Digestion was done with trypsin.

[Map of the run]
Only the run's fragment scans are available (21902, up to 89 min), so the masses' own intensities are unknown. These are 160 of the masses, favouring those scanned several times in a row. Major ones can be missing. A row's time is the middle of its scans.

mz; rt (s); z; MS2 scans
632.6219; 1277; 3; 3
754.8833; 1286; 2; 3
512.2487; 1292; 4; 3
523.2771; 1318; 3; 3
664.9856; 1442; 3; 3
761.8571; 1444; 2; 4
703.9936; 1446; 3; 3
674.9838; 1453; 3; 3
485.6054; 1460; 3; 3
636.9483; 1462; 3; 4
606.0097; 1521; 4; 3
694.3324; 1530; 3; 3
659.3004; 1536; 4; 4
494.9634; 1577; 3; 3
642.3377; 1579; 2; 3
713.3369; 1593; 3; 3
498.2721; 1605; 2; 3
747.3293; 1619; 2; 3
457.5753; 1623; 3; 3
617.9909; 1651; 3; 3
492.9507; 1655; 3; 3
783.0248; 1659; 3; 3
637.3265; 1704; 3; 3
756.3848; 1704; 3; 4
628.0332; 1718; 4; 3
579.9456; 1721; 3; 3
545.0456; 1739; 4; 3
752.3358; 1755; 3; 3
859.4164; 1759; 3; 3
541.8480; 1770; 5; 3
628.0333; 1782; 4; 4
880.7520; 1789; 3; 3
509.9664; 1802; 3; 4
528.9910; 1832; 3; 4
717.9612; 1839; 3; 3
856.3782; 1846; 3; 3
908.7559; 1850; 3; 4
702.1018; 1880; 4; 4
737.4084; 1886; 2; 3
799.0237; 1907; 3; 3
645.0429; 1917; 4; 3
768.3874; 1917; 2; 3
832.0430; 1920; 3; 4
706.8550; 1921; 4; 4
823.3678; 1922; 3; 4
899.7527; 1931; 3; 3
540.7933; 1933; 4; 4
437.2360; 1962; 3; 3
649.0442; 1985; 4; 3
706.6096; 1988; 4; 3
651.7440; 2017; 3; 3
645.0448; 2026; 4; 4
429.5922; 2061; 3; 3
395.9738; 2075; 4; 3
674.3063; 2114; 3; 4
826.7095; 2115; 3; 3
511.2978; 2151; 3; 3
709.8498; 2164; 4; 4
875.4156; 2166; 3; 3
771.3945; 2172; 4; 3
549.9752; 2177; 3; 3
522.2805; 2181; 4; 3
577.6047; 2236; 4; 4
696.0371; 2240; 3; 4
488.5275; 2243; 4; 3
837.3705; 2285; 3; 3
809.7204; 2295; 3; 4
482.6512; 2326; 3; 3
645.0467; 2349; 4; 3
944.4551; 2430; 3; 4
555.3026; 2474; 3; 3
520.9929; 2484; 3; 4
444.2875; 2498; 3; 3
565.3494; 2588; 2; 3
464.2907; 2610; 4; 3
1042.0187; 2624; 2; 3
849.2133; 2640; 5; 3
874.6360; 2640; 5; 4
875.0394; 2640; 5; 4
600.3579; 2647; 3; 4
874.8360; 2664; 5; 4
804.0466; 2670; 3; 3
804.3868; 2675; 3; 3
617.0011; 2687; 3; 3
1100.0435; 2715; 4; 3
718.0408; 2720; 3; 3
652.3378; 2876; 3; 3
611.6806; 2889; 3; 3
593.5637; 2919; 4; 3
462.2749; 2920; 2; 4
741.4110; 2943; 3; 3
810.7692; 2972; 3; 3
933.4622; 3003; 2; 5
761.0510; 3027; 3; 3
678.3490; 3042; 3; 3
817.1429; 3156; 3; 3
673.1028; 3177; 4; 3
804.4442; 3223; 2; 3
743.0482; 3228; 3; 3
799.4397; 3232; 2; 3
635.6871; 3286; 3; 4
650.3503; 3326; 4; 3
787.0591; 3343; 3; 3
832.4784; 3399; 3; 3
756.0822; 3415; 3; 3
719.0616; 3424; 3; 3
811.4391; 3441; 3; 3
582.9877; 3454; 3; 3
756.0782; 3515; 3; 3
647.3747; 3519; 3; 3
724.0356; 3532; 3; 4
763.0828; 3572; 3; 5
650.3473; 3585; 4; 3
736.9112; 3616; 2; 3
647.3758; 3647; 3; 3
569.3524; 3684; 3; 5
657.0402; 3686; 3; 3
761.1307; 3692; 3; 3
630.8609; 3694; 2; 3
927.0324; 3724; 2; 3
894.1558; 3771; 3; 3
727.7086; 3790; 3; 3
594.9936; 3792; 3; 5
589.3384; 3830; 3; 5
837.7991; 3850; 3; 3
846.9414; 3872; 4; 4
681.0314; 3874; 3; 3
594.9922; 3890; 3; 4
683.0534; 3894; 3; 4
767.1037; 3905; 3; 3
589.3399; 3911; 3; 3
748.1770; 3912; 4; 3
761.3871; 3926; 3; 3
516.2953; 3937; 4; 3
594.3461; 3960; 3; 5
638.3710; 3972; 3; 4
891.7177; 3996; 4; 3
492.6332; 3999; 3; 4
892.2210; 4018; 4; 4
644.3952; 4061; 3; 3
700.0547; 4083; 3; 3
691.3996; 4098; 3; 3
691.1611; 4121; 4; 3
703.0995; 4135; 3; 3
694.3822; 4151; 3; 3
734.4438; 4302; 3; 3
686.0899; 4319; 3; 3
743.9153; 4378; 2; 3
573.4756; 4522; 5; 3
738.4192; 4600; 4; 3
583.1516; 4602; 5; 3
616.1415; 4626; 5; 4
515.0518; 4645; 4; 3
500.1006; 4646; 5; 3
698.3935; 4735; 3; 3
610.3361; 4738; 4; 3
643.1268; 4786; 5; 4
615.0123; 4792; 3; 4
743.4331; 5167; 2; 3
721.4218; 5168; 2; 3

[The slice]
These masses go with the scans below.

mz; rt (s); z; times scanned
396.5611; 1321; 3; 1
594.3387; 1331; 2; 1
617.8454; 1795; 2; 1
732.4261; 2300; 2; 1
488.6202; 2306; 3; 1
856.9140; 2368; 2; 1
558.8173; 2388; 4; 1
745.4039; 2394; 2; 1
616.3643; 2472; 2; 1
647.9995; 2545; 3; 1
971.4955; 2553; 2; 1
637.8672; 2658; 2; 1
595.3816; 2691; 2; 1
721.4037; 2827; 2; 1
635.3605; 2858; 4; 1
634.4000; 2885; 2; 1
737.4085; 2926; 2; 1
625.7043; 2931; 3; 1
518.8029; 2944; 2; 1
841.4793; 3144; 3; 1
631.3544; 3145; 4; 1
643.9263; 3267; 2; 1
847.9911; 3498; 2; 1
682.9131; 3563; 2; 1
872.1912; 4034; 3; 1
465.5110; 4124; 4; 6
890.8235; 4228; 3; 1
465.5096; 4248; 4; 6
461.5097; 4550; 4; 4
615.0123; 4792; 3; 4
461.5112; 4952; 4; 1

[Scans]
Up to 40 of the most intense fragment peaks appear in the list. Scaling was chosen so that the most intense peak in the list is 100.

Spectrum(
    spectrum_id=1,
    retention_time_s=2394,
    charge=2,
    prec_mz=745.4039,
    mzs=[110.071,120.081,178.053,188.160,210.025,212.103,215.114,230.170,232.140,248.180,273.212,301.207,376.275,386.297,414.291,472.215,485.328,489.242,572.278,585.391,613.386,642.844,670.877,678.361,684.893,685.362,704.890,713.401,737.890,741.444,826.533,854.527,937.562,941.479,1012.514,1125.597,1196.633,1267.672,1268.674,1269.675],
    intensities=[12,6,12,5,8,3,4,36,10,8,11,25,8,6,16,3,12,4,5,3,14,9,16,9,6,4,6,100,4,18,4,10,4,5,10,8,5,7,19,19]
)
Possible identities: {"(tmt)-ALAQQLM(ox)QERG": 0.99}
Marked peaks: y_2-NH3 at 215.114, tag ion at 230.170, y_2 at 232.140, a_1 at 273.212, b_1 at 301.207, a_2 at 386.297, b_2 at 414.291, y_4-NH3 at 472.215, b_3 at 485.328, y_4 at 489.242, y_5-CH4SO at 572.278, a_4 at 585.391, b_4 at 613.386, y_6-CH4SO at 685.362, precursor-CH4SO 2+ at 713.401, b_5 at 741.444, a_6 at 826.533, b_6 at 854.527, b_7-CH4SO at 937.562, y_8-CH4SO at 941.479, y_9-CH4SO at 1012.514, y_10-CH4SO at 1125.597

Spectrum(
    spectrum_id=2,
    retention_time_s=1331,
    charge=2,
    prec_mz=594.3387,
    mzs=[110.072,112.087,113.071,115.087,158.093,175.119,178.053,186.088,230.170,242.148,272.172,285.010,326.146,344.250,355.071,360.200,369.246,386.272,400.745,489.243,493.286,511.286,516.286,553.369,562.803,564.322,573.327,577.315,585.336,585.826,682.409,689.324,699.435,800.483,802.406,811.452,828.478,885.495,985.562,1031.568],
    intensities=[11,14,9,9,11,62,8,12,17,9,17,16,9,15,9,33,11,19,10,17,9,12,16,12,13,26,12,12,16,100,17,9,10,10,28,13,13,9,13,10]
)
Possible identities: {"(tmt)-RIAEEGQR": 0.99}
Marked peaks: immonium R-NH3 at 112.087, y_1-NH3 at 158.093, y_1 at 175.119, int. GQ at 186.088, tag ion at 230.170, y_3 at 360.200, b_1 at 386.272, y_4 at 489.243, b_3-NH3 at 553.369, precursor-H2O 2+ at 585.336, precursor-NH3 2+ at 585.826, b_4-NH3 at 682.409, y_6 at 689.324, b_4 at 699.435, a_5 at 800.483, y_7 at 802.406, b_5-NH3 at 811.452, b_5 at 828.478, b_6 at 885.495

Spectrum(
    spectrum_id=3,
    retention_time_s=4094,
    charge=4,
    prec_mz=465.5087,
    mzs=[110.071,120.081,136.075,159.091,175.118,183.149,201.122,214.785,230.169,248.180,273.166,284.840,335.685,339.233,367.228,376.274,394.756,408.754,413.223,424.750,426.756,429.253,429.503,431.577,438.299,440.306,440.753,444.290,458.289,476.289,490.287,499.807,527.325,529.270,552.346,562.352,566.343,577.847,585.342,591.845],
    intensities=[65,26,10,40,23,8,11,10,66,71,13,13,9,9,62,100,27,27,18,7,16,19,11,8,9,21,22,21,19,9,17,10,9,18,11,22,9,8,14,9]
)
Possible identities: {"(tmt)-M(ox)RHPLVM(ox)GNWK(tmt)": 0.95}
Marked peaks: immonium H at 110.071, immonium W at 159.091, tag ion at 230.169, y_2-NH3 2+ at 273.166, b_3 2+ at 335.685, y_1 at 376.274, b_5 2+ at 440.753, b_6 2+ at 490.287, y_2 at 562.352

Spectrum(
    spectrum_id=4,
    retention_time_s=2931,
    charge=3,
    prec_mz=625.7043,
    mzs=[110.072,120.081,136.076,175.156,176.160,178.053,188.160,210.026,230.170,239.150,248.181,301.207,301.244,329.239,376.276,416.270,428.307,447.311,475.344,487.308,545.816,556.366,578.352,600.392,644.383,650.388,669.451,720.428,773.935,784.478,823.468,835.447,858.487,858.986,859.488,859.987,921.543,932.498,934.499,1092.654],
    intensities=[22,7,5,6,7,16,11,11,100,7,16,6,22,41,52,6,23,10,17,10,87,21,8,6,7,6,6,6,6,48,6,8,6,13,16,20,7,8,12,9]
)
Possible identities: {"(tmt)-VVQLDVRDNMVK(tmt) selected as M+1": 0.99}
Marked peaks: tag ion at 230.170, a_1 at 301.244, b_1 at 329.239, y_1 at 376.276, b_2 at 428.307, y_2 at 475.344, y_7 2+ at 545.816, b_3 at 556.366, b_4 at 669.451, y_4 at 720.428, b_5 at 784.478, y_5 at 835.447

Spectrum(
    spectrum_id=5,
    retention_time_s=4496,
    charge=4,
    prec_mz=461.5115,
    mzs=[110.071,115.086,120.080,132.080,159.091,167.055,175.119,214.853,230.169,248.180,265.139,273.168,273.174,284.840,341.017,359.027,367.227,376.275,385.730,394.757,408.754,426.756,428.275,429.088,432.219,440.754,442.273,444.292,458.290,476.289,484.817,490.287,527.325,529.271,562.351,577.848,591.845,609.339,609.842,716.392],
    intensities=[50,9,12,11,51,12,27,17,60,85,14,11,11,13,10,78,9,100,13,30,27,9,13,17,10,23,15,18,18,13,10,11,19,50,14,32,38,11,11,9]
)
Compared with scan 3, this peptide measures about 15.99 Da lighter. Shared peaks include scan 3's b_5 2+, b_6 2+, y_1 and y_2.
Possible identities: {"(tmt)-M(ox)RHPLVMGNWK(tmt)": 0.90}
Marked peaks: immonium H at 110.071, immonium W at 159.091, tag ion at 230.169, y_2-NH3 2+ at 273.168, y_1 at 376.275, b_5 2+ at 440.754, b_6 2+ at 490.287, y_2 at 562.351, y_4-NH3 at 716.392

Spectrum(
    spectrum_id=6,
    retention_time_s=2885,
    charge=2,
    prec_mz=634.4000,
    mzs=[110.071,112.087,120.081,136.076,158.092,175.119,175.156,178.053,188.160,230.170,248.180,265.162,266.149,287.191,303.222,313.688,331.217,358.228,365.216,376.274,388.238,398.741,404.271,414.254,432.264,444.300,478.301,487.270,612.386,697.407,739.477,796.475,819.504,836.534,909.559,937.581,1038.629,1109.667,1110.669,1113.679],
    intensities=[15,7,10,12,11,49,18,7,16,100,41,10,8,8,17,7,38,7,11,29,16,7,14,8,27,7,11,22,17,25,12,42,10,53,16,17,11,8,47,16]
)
Possible identities: {"(tmt)-TTPPAVLLAR": 0.99}
Marked peaks: immonium R-NH3 at 112.087, y_1-NH3 at 158.092, y_1 at 175.119, tag ion at 230.170, int. PPA at 266.149, a_1 at 303.222, b_1 at 331.217, int. PPAV at 365.216, a_2 at 404.271, b_2-H2O at 414.254, b_2 at 432.264, int. PPAVL at 478.301, b_5 at 697.407, y_7 at 739.477, b_6 at 796.475, y_8-NH3 at 819.504, y_8 at 836.534, b_7 at 909.559, y_9 at 937.581

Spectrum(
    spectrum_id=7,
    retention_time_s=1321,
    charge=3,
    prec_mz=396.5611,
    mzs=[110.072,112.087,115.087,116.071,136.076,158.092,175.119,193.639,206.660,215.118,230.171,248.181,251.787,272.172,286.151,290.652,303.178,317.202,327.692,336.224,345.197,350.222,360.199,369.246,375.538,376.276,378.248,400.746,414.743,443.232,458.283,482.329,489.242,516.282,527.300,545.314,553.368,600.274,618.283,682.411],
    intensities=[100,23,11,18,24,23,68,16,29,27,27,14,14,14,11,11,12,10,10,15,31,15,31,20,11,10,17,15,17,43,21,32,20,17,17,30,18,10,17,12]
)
Same neutral mass as scan 2, at another charge and at about the same time. Recurring here: that scan's y_1, y_3 and y_4.
Possible identities: {"(tmt)-RIAEEGQR": 0.99}
Marked peaks: immonium R-NH3 at 112.087, y_1-NH3 at 158.092, y_1 at 175.119, b_1 2+ at 193.639, tag ion at 230.171, y_2-NH3 at 286.151, y_2 at 303.178, b_4 2+ at 350.222, y_3 at 360.199, b_5 2+ at 414.743, b_2-NH3 at 482.329, y_4 at 489.242, b_3-NH3 at 553.368, y_5-H2O at 600.274, y_5 at 618.283, b_4-NH3 at 682.411

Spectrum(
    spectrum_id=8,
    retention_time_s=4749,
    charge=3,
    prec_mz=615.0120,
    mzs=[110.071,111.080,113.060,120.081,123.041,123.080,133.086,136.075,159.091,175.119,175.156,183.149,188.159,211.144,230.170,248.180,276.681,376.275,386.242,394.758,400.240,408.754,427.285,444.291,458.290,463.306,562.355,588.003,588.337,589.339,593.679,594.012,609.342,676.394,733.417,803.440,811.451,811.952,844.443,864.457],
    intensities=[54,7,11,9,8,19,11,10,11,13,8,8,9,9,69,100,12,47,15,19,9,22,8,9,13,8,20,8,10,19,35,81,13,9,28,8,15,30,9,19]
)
Possible identities: {"(tmt)-M(ox)RHPLVMGNWK(tmt)": 0.98}
Marked peaks: immonium H at 110.071, immonium W at 159.091, tag ion at 230.170, y_1 at 376.275, y_2 at 562.355, precursor-CH4SO 3+ at 593.679, y_3 at 676.394, y_4 at 733.417, y_5 at 864.457

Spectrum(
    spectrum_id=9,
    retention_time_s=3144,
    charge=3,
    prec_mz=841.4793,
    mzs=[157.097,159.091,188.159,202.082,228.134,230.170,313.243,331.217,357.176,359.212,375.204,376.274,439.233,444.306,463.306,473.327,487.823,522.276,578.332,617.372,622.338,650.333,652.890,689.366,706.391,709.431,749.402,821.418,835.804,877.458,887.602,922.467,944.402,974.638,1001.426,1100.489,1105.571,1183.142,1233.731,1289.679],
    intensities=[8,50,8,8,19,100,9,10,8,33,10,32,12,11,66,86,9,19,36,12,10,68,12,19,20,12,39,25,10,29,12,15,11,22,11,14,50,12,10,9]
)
Possible identities: {"(tmt)-EYQVQLDIAMQSGK(tmt)PK(tmt)": 0.99}
Marked peaks: int. QV at 228.134, tag ion at 230.170, a_1 at 331.217, int. QLD at 357.176, b_1 at 359.212, y_1 at 376.274, y_4 2+ at 444.306, y_2 at 473.327, y_5 2+ at 487.823, b_2 at 522.276, y_7 2+ at 617.372, a_3 at 622.338, b_3 at 650.333, y_8 2+ at 652.890, y_9 2+ at 709.431, b_4 at 749.402, precursor-NH3 3+ at 835.804, b_5 at 877.458, y_4 at 887.602, y_5 at 974.638, b_7 at 1105.571, y_7 at 1233.731, b_9 at 1289.679

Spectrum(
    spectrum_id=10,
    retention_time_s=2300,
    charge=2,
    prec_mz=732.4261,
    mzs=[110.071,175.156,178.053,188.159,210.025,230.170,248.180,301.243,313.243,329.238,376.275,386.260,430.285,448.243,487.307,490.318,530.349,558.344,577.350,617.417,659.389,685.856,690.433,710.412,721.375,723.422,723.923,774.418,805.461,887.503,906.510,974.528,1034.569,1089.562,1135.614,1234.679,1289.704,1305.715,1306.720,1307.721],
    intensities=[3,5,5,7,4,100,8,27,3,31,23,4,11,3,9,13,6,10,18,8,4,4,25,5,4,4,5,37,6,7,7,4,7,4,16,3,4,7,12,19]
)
Possible identities: {"(tmt)-VTGATDLSNK(tmt)": 0.99}
Marked peaks: tag ion at 230.170, a_1 at 301.243, b_1 at 329.238, y_1 at 376.275, b_2 at 430.285, b_3 at 487.307, y_2 at 490.318, a_4 at 530.349, b_4 at 558.344, y_3 at 577.350, b_5 at 659.389, y_4 at 690.433, precursor-H2O 2+ at 723.422, precursor-H2O 2+ iso1 at 723.923, b_6 at 774.418, y_5 at 805.461, b_7 at 887.503, y_6 at 906.510, b_8 at 974.528, y_8 at 1034.569, y_9 at 1135.614

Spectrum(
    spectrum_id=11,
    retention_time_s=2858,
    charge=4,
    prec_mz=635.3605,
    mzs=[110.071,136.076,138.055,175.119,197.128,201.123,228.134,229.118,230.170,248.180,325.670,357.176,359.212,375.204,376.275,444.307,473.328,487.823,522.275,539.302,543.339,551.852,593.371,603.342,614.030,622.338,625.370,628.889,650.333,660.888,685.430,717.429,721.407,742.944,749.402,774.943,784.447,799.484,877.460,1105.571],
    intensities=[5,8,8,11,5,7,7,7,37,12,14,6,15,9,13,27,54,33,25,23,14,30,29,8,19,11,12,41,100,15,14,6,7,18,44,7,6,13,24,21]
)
Against scan 9, the neutral mass is about 16.00 Da heavier. The peaks in common include scan 9's b_3, b_4, b_5, b_7, y_1, y_2, y_4 2+ and y_5 2+. Shifted by that mass, divided by the ion's charge: scan 9's y_7 2+ to 625.370, y_8 2+ to 660.888, y_9 2+ to 717.429.
Possible identities: {"(tmt)-EYQVQLDIAM(ox)QSGK(tmt)PK(tmt)": 0.99}
Marked peaks: immonium Y at 136.076, int. LD-CO at 201.123, int. QV at 228.134, int. LD at 229.118, tag ion at 230.170, int. QLD at 357.176, b_1 at 359.212, y_1 at 376.275, y_4 2+ at 444.307, y_2 at 473.328, y_5 2+ at 487.823, b_2 at 522.275, y_6-NH3 2+ at 543.339, y_6 2+ at 551.852, y_7-CH4SO 2+ at 593.371, a_3 at 622.338, y_7 2+ at 625.370, y_8-CH4SO 2+ at 628.889, b_3 at 650.333, y_8 2+ at 660.888, y_9-CH4SO 2+ at 685.430, y_9 2+ at 717.429, a_4 at 721.407, y_10-CH4SO 2+ at 742.944, b_4 at 749.402, y_10 2+ at 774.943, b_5 at 877.460, b_7 at 1105.571

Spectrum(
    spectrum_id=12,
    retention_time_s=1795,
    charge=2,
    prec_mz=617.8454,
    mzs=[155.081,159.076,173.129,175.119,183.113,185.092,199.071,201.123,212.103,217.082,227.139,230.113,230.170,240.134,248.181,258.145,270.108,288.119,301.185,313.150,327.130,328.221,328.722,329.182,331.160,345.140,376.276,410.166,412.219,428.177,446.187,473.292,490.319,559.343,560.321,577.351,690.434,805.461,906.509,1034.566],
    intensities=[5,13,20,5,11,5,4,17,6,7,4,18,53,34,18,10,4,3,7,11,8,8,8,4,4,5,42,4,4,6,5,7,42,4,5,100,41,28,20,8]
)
Relative to scan 10, the neutral mass is about 229.16 Da lighter. The peaks in common include scan 10's y_1, y_2, y_3, y_4, y_5, y_6 and y_8. Shifted by that mass: that scan's b_2 to 201.123, b_3 to 258.145, b_4 to 329.182.
Possible identities: {"VTGATDLSNK(tmt)": 0.99}
Marked peaks: int. TG at 159.076, a_2 at 173.129, b_2-H2O at 183.113, int. TD-H2O at 199.071, b_2 at 201.123, int. TGA-H2O at 212.103, int. TD at 217.082, int. TGA at 230.113, tag ion at 230.170, b_3-H2O at 240.134, b_3 at 258.145, int. ATD-H2O at 270.108, int. ATD at 288.119, a_4 at 301.185, b_4 at 329.182, int. TGAT at 331.160, int. GATD at 345.140, y_1 at 376.276, b_5-H2O at 412.219, y_2-NH3 at 473.292, y_2 at 490.319, y_3-H2O at 559.343, y_3-NH3 at 560.321, y_3 at 577.351, y_4 at 690.434, y_5 at 805.461, y_6 at 906.509, y_8 at 1034.566

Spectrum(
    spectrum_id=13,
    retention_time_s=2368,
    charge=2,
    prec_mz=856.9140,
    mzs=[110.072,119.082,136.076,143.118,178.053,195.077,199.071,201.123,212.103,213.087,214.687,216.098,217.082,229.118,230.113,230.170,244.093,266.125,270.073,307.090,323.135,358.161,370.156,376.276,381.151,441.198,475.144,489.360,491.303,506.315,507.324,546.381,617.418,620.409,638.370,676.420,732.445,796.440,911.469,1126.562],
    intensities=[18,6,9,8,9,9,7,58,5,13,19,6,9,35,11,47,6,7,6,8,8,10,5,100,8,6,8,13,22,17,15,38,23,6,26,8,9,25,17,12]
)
Possible identities: {"DLETQSQDGTFDK(tmt)": 0.99}
Marked peaks: a_2 at 201.123, int. TQ-H2O at 212.103, int. QS at 216.098, b_2 at 229.118, int. TQ at 230.113, tag ion at 230.170, int. QD at 244.093, b_3 at 358.161, y_1 at 376.276, b_4-H2O at 441.198, y_2 at 491.303, y_3 at 638.370, y_5 at 796.440, y_6 at 911.469, y_8 at 1126.562

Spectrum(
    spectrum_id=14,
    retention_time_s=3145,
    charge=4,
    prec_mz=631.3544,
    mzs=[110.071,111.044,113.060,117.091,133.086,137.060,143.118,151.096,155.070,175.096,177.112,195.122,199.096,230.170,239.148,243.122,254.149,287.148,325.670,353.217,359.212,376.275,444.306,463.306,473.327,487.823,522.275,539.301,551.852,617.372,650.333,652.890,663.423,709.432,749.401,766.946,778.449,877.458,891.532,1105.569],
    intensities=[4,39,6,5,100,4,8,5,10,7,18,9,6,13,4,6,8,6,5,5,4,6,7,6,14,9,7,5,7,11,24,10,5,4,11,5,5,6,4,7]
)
The same neutral mass as scan 9, in a different charge state and at about the same time. Recurring here: that scan's b_7, y_1, y_2, y_4 2+, y_5 2+, y_7 2+, y_8 2+ and y_9 2+.
Possible identities: {"(tmt)-EYQVQLDIAMQSGK(tmt)PK(tmt)": 0.90}
Marked peaks: tag ion at 230.170, b_1 at 359.212, y_1 at 376.275, y_4 2+ at 444.306, y_2 at 473.327, y_5 2+ at 487.823, b_2 at 522.275, y_6 2+ at 551.852, y_7 2+ at 617.372, b_3 at 650.333, y_8 2+ at 652.890, y_9 2+ at 709.432, b_4 at 749.401, y_10 2+ at 766.946, b_5 at 877.458, b_7 at 1105.569

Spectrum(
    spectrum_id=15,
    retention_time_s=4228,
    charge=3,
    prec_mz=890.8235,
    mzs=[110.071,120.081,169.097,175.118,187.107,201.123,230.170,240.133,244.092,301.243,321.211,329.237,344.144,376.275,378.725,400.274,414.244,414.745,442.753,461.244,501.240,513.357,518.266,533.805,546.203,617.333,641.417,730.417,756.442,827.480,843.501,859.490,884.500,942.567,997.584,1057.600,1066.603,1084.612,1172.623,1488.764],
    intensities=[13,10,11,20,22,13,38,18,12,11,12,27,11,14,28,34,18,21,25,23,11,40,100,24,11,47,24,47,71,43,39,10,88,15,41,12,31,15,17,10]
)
Possible identities: {"(tmt)-VALQDAGLSVSDIDDVILVGGQTR": 0.99}
Marked peaks: int. SV-H2O at 169.097, y_1 at 175.118, int. SV at 187.107, int. LS at 201.123, tag ion at 230.170, int. QD at 244.092, a_1 at 301.243, b_1 at 329.237, int. DID at 344.144, b_2 at 400.274, y_4 at 461.244, y_5-NH3 at 501.240, b_3 at 513.357, y_5 at 518.266, y_6 at 617.333, b_4 at 641.417, y_7 at 730.417, b_5 at 756.442, b_6 at 827.480, y_8 at 843.501, b_7 at 884.500, y_9 at 942.567, b_8 at 997.584, y_10 at 1057.600, b_9-H2O at 1066.603, b_9 at 1084.612, y_11 at 1172.623

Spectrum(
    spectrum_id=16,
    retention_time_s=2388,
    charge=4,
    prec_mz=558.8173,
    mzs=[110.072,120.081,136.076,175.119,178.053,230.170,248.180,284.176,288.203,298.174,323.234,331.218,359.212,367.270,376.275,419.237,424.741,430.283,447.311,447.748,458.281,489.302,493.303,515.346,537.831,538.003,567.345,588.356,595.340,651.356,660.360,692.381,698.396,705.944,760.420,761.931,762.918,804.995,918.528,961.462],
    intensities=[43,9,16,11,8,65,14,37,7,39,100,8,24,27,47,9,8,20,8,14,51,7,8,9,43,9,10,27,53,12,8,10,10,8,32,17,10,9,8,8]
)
Possible identities: {"(tmt)-EVHIEGYTPEDK(tmt)K(tmt)": 0.99}
Marked peaks: immonium H at 110.072, immonium Y at 136.076, tag ion at 230.170, b_3 2+ at 298.174, a_1 at 331.218, b_1 at 359.212, y_2 2+ at 367.270, y_1 at 376.275, b_5 2+ at 419.237, a_2 at 430.283, b_6 2+ at 447.748, b_2 at 458.281, y_4 2+ at 489.302, y_5 2+ at 537.831, a_3 at 567.345, y_6 2+ at 588.356, b_3 at 595.340, y_8 2+ at 698.396, y_9 2+ at 762.918

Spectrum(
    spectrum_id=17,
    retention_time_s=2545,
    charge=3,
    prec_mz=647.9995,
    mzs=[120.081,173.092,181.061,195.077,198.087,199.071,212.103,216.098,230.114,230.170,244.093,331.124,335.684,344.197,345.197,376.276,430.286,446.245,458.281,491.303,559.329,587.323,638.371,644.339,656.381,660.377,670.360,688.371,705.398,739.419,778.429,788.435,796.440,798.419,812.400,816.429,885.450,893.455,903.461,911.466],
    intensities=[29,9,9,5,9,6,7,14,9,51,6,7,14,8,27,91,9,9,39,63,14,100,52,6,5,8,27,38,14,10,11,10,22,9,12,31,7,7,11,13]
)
Compared with scan 13, the neutral mass is about 229.16 Da heavier. Recurring here: scan 13's y_1, y_2, y_3, y_5 and y_6. Shifted by that mass: scan 13's b_2 to 458.281, b_3 to 587.323.
Possible identities: {"(tmt)-DLETQSQDGTFDK(tmt)": 0.99}
Marked peaks: immonium F at 120.081, int. QS-H2O at 198.087, int. TQ-H2O at 212.103, int. QS at 216.098, int. TQ at 230.114, tag ion at 230.170, int. QD at 244.093, int. SQD at 331.124, b_1 at 345.197, y_1 at 376.276, a_2 at 430.286, b_2 at 458.281, y_2 at 491.303, a_3 at 559.329, b_3 at 587.323, y_3 at 638.371, a_4 at 660.377, b_4-H2O at 670.360, b_4 at 688.371, y_4 at 739.419, y_5-H2O at 778.429, a_5 at 788.435, y_5 at 796.440, b_5-H2O at 798.419, b_5 at 816.429, b_6-H2O at 885.450, y_6-H2O at 893.455, b_6 at 903.461, y_6 at 911.466

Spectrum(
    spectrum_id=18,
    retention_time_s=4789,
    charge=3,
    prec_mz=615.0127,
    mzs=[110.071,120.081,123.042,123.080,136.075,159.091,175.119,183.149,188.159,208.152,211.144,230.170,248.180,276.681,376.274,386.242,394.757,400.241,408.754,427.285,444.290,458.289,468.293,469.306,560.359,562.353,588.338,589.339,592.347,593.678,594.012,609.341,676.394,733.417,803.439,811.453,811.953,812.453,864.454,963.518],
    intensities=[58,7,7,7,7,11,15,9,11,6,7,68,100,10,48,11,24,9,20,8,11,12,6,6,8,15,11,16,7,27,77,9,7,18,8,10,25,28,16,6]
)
Same precursor as scan 8. Recurring here: that scan's y_1, y_2, y_3, y_4 and y_5.
Possible identities: {"(tmt)-M(ox)RHPLVMGNWK(tmt)": 0.99}
Marked peaks: immonium H at 110.071, immonium W at 159.091, tag ion at 230.170, y_1 at 376.274, b_2-CH4SO at 469.306, y_2 at 562.353, precursor-CH4SO 3+ at 593.678, precursor-NH3 3+ at 609.341, y_3 at 676.394, y_4 at 733.417, y_5 at 864.454, y_6 at 963.518

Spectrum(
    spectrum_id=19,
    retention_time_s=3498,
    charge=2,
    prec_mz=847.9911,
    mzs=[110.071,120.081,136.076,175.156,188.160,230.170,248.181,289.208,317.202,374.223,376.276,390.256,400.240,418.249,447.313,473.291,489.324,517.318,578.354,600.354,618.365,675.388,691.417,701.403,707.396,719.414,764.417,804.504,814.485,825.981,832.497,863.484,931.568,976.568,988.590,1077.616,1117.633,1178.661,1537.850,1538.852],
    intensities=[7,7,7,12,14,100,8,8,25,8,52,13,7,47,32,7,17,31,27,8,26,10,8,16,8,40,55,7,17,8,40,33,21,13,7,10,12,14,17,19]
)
Possible identities: {"(tmt)-STVTTLVGEMAK(tmt)": 0.99}
Marked peaks: tag ion at 230.170, a_1 at 289.208, b_1 at 317.202, y_1 at 376.276, a_2 at 390.256, b_2-H2O at 400.240, b_2 at 418.249, y_2 at 447.313, a_3 at 489.324, b_3 at 517.318, y_3 at 578.354, b_4-H2O at 600.354, b_4 at 618.365, a_5 at 691.417, b_5-H2O at 701.403, y_4 at 707.396, b_5 at 719.414, y_5 at 764.417, a_6 at 804.504, b_6-H2O at 814.485, b_6 at 832.497, y_6 at 863.484, b_7 at 931.568, y_7 at 976.568, b_8 at 988.590, y_8 at 1077.616, b_9 at 1117.633, y_9 at 1178.661

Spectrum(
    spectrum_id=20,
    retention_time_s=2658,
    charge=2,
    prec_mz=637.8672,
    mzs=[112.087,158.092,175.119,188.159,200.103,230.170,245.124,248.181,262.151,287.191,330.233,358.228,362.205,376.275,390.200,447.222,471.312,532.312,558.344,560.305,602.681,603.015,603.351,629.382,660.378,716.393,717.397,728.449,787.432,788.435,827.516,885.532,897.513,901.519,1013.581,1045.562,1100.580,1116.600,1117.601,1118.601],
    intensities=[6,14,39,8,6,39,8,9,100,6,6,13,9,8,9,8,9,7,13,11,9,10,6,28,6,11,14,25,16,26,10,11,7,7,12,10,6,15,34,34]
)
Possible identities: {"(tmt)-GALSAVVADSR": 0.99}
Marked peaks: immonium R-NH3 at 112.087, y_1-NH3 at 158.092, y_1 at 175.119, tag ion at 230.170, y_2-NH3 at 245.124, y_2 at 262.151, b_1 at 287.191, a_2 at 330.233, b_2 at 358.228, b_3 at 471.312, b_4 at 558.344, b_5 at 629.382, b_6 at 728.449, b_7 at 827.516, b_9 at 1013.581

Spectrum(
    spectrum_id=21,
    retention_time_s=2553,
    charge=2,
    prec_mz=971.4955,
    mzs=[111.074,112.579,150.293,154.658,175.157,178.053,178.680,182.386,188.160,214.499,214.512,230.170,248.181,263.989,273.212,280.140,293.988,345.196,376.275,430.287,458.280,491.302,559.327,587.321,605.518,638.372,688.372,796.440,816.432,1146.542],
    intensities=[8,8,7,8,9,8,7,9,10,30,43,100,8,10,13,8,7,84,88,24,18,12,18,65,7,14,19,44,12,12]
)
Same neutral mass as scan 17, in a different charge state and at about the same time. Recurring here: scan 17's b_2, b_3, b_4, b_5, y_1, y_2, y_3 and y_5.
Possible identities: {"(tmt)-DLETQSQDGTFDK(tmt)": 0.99}
Marked peaks: tag ion at 230.170, b_1 at 345.196, y_1 at 376.275, a_2 at 430.287, b_2 at 458.280, y_2 at 491.302, a_3 at 559.327, b_3 at 587.321, y_3 at 638.372, b_4 at 688.372, y_5 at 796.440, b_5 at 816.432, b_8 at 1146.542

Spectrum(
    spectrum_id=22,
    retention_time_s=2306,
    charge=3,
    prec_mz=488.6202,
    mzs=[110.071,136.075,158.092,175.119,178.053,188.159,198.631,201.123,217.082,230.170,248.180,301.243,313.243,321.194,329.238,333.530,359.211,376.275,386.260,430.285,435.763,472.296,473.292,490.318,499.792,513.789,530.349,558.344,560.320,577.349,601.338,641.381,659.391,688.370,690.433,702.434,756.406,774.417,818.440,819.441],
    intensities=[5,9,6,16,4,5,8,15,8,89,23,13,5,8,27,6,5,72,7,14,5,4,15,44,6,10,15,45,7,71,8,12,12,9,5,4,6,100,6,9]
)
Same neutral mass as scan 10, in a different charge state and at about the same time. Recurring here: that scan's b_2, b_4, b_5, b_6, y_1, y_2, y_3 and y_4.
Possible identities: {"(tmt)-VTGATDLSNK(tmt)": 0.99}
Marked peaks: int. LS at 201.123, int. TD at 217.082, tag ion at 230.170, a_1 at 301.243, b_1 at 329.238, y_1 at 376.275, b_2 at 430.285, y_2-NH3 at 473.292, y_2 at 490.318, a_4 at 530.349, b_4 at 558.344, y_3-NH3 at 560.320, y_3 at 577.349, b_5-H2O at 641.381, b_5 at 659.391, y_4 at 690.433, b_6-H2O at 756.406, b_6 at 774.417

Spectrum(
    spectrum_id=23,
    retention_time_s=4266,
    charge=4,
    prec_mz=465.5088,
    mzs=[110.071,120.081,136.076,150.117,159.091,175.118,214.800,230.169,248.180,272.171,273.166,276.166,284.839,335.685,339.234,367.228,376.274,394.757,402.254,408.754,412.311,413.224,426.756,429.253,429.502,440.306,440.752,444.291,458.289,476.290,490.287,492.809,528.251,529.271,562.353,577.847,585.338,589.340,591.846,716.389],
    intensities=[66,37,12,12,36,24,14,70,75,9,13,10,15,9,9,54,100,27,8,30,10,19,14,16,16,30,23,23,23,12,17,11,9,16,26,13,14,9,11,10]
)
Same precursor as scan 3, but 3 min later. Recurring here: scan 3's b_3 2+, b_5 2+, b_6 2+, y_1 and y_2.
Possible identities: {"(tmt)-M(ox)RHPLVM(ox)GNWK(tmt)": 0.98}
Marked peaks: immonium H at 110.071, immonium W at 159.091, tag ion at 230.169, y_2-NH3 2+ at 273.166, b_3 2+ at 335.685, y_1 at 376.274, b_5 2+ at 440.752, b_6 2+ at 490.287, y_2 at 562.353, y_4-NH3 at 716.389

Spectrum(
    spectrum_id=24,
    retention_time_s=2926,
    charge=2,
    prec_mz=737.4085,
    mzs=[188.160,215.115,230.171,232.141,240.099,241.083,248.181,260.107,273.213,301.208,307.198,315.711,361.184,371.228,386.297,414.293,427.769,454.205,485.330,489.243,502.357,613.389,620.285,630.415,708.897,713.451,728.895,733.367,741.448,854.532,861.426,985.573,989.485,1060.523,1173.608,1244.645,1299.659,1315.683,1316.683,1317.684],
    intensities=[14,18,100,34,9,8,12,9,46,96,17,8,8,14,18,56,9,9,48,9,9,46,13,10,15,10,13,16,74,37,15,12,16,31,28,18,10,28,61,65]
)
Compared with scan 1, this peptide measures about 15.99 Da lighter. Shared peaks include that scan's b_1, b_2, b_3, b_4, b_5, b_6, y_2 and y_4.
Possible identities: {"(tmt)-ALAQQLMQERG": 0.99}
Marked peaks: y_2-NH3 at 215.115, tag ion at 230.171, y_2 at 232.141, int. MQ at 260.107, a_1 at 273.213, b_1 at 301.208, y_3 at 361.184, a_2 at 386.297, b_2 at 414.293, b_3 at 485.330, y_4 at 489.243, b_4 at 613.389, y_5 at 620.285, a_5 at 713.451, precursor-NH3 2+ at 728.895, y_6 at 733.367, b_5 at 741.448, b_6 at 854.532, y_7 at 861.426, b_7 at 985.573, y_8 at 989.485, y_9 at 1060.523, y_10 at 1173.608

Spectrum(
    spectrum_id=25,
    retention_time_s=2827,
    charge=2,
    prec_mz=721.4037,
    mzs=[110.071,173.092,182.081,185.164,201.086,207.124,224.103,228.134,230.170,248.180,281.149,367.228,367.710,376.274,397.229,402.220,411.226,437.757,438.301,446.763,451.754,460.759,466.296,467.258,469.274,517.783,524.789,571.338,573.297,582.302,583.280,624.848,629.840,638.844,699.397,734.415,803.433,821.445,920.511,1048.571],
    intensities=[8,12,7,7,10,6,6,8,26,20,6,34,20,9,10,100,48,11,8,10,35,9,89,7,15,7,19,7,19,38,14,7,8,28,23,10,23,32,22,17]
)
Possible identities: {"(tmt)-HVPGGGSVQIVY": 0.99}
Marked peaks: immonium H at 110.071, y_1 at 182.081, int. VQ at 228.134, tag ion at 230.170, y_2 at 281.149, b_1 at 367.228, b_6 2+ at 367.710, b_7-H2O 2+ at 402.220, b_7 2+ at 411.226, a_2 at 438.301, b_8-H2O 2+ at 451.754, b_8 2+ at 460.759, b_2 at 466.296, b_9 2+ at 524.789, b_6 at 734.415, b_7-H2O at 803.433, b_7 at 821.445, b_8 at 920.511, b_9 at 1048.571

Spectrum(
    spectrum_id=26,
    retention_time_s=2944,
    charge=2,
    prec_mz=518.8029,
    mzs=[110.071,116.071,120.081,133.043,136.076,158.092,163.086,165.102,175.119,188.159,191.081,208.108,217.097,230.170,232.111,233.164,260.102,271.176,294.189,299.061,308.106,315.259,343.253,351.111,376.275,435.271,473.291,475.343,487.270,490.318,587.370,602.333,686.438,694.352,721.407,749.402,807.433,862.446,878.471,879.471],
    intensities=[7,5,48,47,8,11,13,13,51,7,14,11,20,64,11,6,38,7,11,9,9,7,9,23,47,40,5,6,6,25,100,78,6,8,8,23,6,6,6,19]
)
Possible identities: {"(tmt)-LGSDFIR": 0.90}
Marked peaks: immonium F at 120.081, y_1-NH3 at 158.092, y_1 at 175.119, tag ion at 230.170, y_2-NH3 at 271.176, a_1 at 315.259, b_1 at 343.253, y_3 at 435.271, b_4 at 602.333, y_6 at 694.352, a_5 at 721.407, b_5 at 749.402

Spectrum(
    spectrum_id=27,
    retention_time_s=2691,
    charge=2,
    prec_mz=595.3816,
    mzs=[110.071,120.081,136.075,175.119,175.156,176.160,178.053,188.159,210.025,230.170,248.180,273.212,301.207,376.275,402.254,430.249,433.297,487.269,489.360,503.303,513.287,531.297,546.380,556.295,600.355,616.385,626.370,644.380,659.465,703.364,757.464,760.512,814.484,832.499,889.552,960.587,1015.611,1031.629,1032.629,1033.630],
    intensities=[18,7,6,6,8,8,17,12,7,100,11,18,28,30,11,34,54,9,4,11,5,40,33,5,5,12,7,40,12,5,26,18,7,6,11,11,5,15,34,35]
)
Possible identities: {"(tmt)-AETLIGK(tmt)": 0.99}
Marked peaks: tag ion at 230.170, a_1 at 273.212, b_1 at 301.207, y_1 at 376.275, a_2 at 402.254, b_2 at 430.249, y_2 at 433.297, a_3 at 503.303, b_3-H2O at 513.287, b_3 at 531.297, y_3 at 546.380, a_4 at 616.385, b_4-H2O at 626.370, b_4 at 644.380, y_4 at 659.465, b_5 at 757.464, y_5 at 760.512, b_6 at 814.484, y_6 at 889.552

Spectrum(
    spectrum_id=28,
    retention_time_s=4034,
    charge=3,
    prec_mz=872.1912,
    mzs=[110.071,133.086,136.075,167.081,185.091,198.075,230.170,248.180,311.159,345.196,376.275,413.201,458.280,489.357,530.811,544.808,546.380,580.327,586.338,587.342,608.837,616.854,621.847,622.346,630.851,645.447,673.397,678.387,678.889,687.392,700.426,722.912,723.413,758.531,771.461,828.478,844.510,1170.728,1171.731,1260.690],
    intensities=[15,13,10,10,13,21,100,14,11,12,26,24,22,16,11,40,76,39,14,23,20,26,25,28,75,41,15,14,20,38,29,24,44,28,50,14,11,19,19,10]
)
Possible identities: {"(tmt)-WK(tmt)EGEATLAPSLDLVGK(tmt)I": 0.90}
Marked peaks: int. PS-H2O at 167.081, int. PS at 185.091, tag ion at 230.170, int. PSLD at 413.201, y_2 at 489.357, b_5 2+ at 544.808, y_3 at 546.380, b_6 2+ at 580.327, b_7-H2O 2+ at 621.847, b_7-H2O 2+ iso1 at 622.346, b_7 2+ at 630.851, y_4 at 645.447, b_8-H2O 2+ at 678.387, b_8-H2O 2+ iso1 at 678.889, b_8 2+ at 687.392, b_9 2+ at 722.912, y_5 at 758.531, y_9 at 1170.728, y_9 iso1 at 1171.731, b_7 at 1260.690

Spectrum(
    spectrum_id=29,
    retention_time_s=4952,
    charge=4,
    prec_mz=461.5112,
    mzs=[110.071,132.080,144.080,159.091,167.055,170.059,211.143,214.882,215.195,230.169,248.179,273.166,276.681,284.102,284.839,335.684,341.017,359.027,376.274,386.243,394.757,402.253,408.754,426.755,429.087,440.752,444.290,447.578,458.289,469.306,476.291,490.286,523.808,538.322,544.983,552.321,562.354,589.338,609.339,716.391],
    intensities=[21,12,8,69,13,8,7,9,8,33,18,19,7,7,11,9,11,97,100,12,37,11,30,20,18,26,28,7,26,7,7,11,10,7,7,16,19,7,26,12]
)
Same precursor as scan 5, but 8 min later. Recurring here: scan 5's b_5 2+, b_6 2+, y_1 and y_2.
Possible identities: {"(tmt)-M(ox)RHPLVMGNWK(tmt)": 0.99}
Marked peaks: immonium H at 110.071, immonium W at 159.091, tag ion at 230.169, y_2-NH3 2+ at 273.166, b_3 2+ at 335.684, y_1 at 376.274, b_5 2+ at 440.752, b_2-CH4SO at 469.306, b_6 2+ at 490.286, y_2 at 562.354, y_4-NH3 at 716.391

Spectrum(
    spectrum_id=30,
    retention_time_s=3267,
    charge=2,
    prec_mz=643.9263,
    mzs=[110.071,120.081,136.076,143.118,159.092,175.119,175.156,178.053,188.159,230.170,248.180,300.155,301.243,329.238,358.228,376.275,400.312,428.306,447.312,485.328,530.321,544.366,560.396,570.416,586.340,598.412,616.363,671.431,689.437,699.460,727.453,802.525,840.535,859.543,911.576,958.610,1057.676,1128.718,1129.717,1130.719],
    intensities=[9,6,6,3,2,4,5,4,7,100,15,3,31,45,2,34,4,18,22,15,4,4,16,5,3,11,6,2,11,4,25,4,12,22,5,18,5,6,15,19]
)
Possible identities: {"(tmt)-VVGLELAK(tmt)": 0.99}
Marked peaks: tag ion at 230.170, int. GLE at 300.155, a_1 at 301.243, b_1 at 329.238, y_1 at 376.275, a_2 at 400.312, b_2 at 428.306, y_2 at 447.312, b_3 at 485.328, y_3 at 560.396, a_4 at 570.416, b_4 at 598.412, y_4-H2O at 671.431, y_4 at 689.437, a_5 at 699.460, b_5 at 727.453, y_5 at 802.525, b_6 at 840.535, y_6 at 859.543, b_7 at 911.576, y_7 at 958.610

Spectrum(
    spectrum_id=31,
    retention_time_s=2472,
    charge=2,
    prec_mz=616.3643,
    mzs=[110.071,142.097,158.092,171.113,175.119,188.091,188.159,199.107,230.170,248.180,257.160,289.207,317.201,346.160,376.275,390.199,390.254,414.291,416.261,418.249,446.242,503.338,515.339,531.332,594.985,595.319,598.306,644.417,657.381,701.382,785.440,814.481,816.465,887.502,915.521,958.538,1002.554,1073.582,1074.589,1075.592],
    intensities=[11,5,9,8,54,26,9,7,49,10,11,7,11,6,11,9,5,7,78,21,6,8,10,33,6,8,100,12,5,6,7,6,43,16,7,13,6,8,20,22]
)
Possible identities: {"(tmt)-STIIGDAAVR": 0.99}
Marked peaks: y_1-NH3 at 158.092, int. IG at 171.113, y_1 at 175.119, tag ion at 230.170, y_2-NH3 at 257.160, a_1 at 289.207, b_1 at 317.201, a_2 at 390.254, y_4 at 416.261, b_2 at 418.249, a_3 at 503.338, b_3 at 531.332, b_4 at 644.417, y_8 at 814.481, b_6 at 816.465, b_7 at 887.502, y_9 at 915.521, b_8 at 958.538

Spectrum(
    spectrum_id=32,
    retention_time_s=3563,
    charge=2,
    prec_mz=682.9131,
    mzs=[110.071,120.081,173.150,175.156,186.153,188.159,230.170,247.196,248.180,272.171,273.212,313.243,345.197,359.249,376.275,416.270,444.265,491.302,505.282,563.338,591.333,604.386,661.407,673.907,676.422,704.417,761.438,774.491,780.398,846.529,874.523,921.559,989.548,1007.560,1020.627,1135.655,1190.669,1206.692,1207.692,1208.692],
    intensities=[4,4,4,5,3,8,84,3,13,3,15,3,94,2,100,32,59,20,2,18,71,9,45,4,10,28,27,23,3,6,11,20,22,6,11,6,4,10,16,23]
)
Possible identities: {"(tmt)-DVFLGLDK(tmt)": 0.99}
Marked peaks: immonium F at 120.081, tag ion at 230.170, b_1 at 345.197, y_1-NH3 at 359.249, y_1 at 376.275, a_2 at 416.270, b_2 at 444.265, y_2 at 491.302, a_3 at 563.338, b_3 at 591.333, y_3 at 604.386, y_4 at 661.407, precursor-H2O 2+ at 673.907, a_4 at 676.422, b_4 at 704.417, b_5 at 761.438, y_5 at 774.491, a_6 at 846.529, b_6 at 874.523, y_6 at 921.559, b_7 at 989.548, y_7 at 1020.627

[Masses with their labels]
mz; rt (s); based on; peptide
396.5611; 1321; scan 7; (tmt)-RIAEEGQR
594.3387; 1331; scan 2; (tmt)-RIAEEGQR
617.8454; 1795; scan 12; VTGATDLSNK(tmt)
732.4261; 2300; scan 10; (tmt)-VTGATDLSNK(tmt)
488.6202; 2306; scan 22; (tmt)-VTGATDLSNK(tmt)
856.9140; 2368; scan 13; DLETQSQDGTFDK(tmt)
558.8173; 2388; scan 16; (tmt)-EVHIEGYTPEDK(tmt)K(tmt)
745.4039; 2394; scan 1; (tmt)-ALAQQLM(ox)QERG
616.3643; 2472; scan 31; (tmt)-STIIGDAAVR
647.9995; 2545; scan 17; (tmt)-DLETQSQDGTFDK(tmt)
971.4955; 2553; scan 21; (tmt)-DLETQSQDGTFDK(tmt)
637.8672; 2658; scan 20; (tmt)-GALSAVVADSR
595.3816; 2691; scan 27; (tmt)-AETLIGK(tmt)
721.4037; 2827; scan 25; (tmt)-HVPGGGSVQIVY
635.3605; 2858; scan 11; (tmt)-EYQVQLDIAM(ox)QSGK(tmt)PK(tmt)
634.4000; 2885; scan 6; (tmt)-TTPPAVLLAR
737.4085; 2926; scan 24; (tmt)-ALAQQLMQERG
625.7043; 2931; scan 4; (tmt)-VVQLDVRDNMVK(tmt) selected as M+1
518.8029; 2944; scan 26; (tmt)-LGSDFIR
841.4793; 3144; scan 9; (tmt)-EYQVQLDIAMQSGK(tmt)PK(tmt)
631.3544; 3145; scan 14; (tmt)-EYQVQLDIAMQSGK(tmt)PK(tmt)
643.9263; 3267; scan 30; (tmt)-VVGLELAK(tmt)
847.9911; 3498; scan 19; (tmt)-STVTTLVGEMAK(tmt)
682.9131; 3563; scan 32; (tmt)-DVFLGLDK(tmt)
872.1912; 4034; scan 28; (tmt)-WK(tmt)EGEATLAPSLDLVGK(tmt)I
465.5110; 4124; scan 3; (tmt)-M(ox)RHPLVM(ox)GNWK(tmt)
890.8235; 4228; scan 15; (tmt)-VALQDAGLSVSDIDDVILVGGQTR
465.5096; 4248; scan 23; (tmt)-M(ox)RHPLVM(ox)GNWK(tmt)
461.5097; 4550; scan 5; (tmt)-M(ox)RHPLVMGNWK(tmt)
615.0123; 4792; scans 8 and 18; (tmt)-M(ox)RHPLVMGNWK(tmt)
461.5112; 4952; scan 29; (tmt)-M(ox)RHPLVMGNWK(tmt)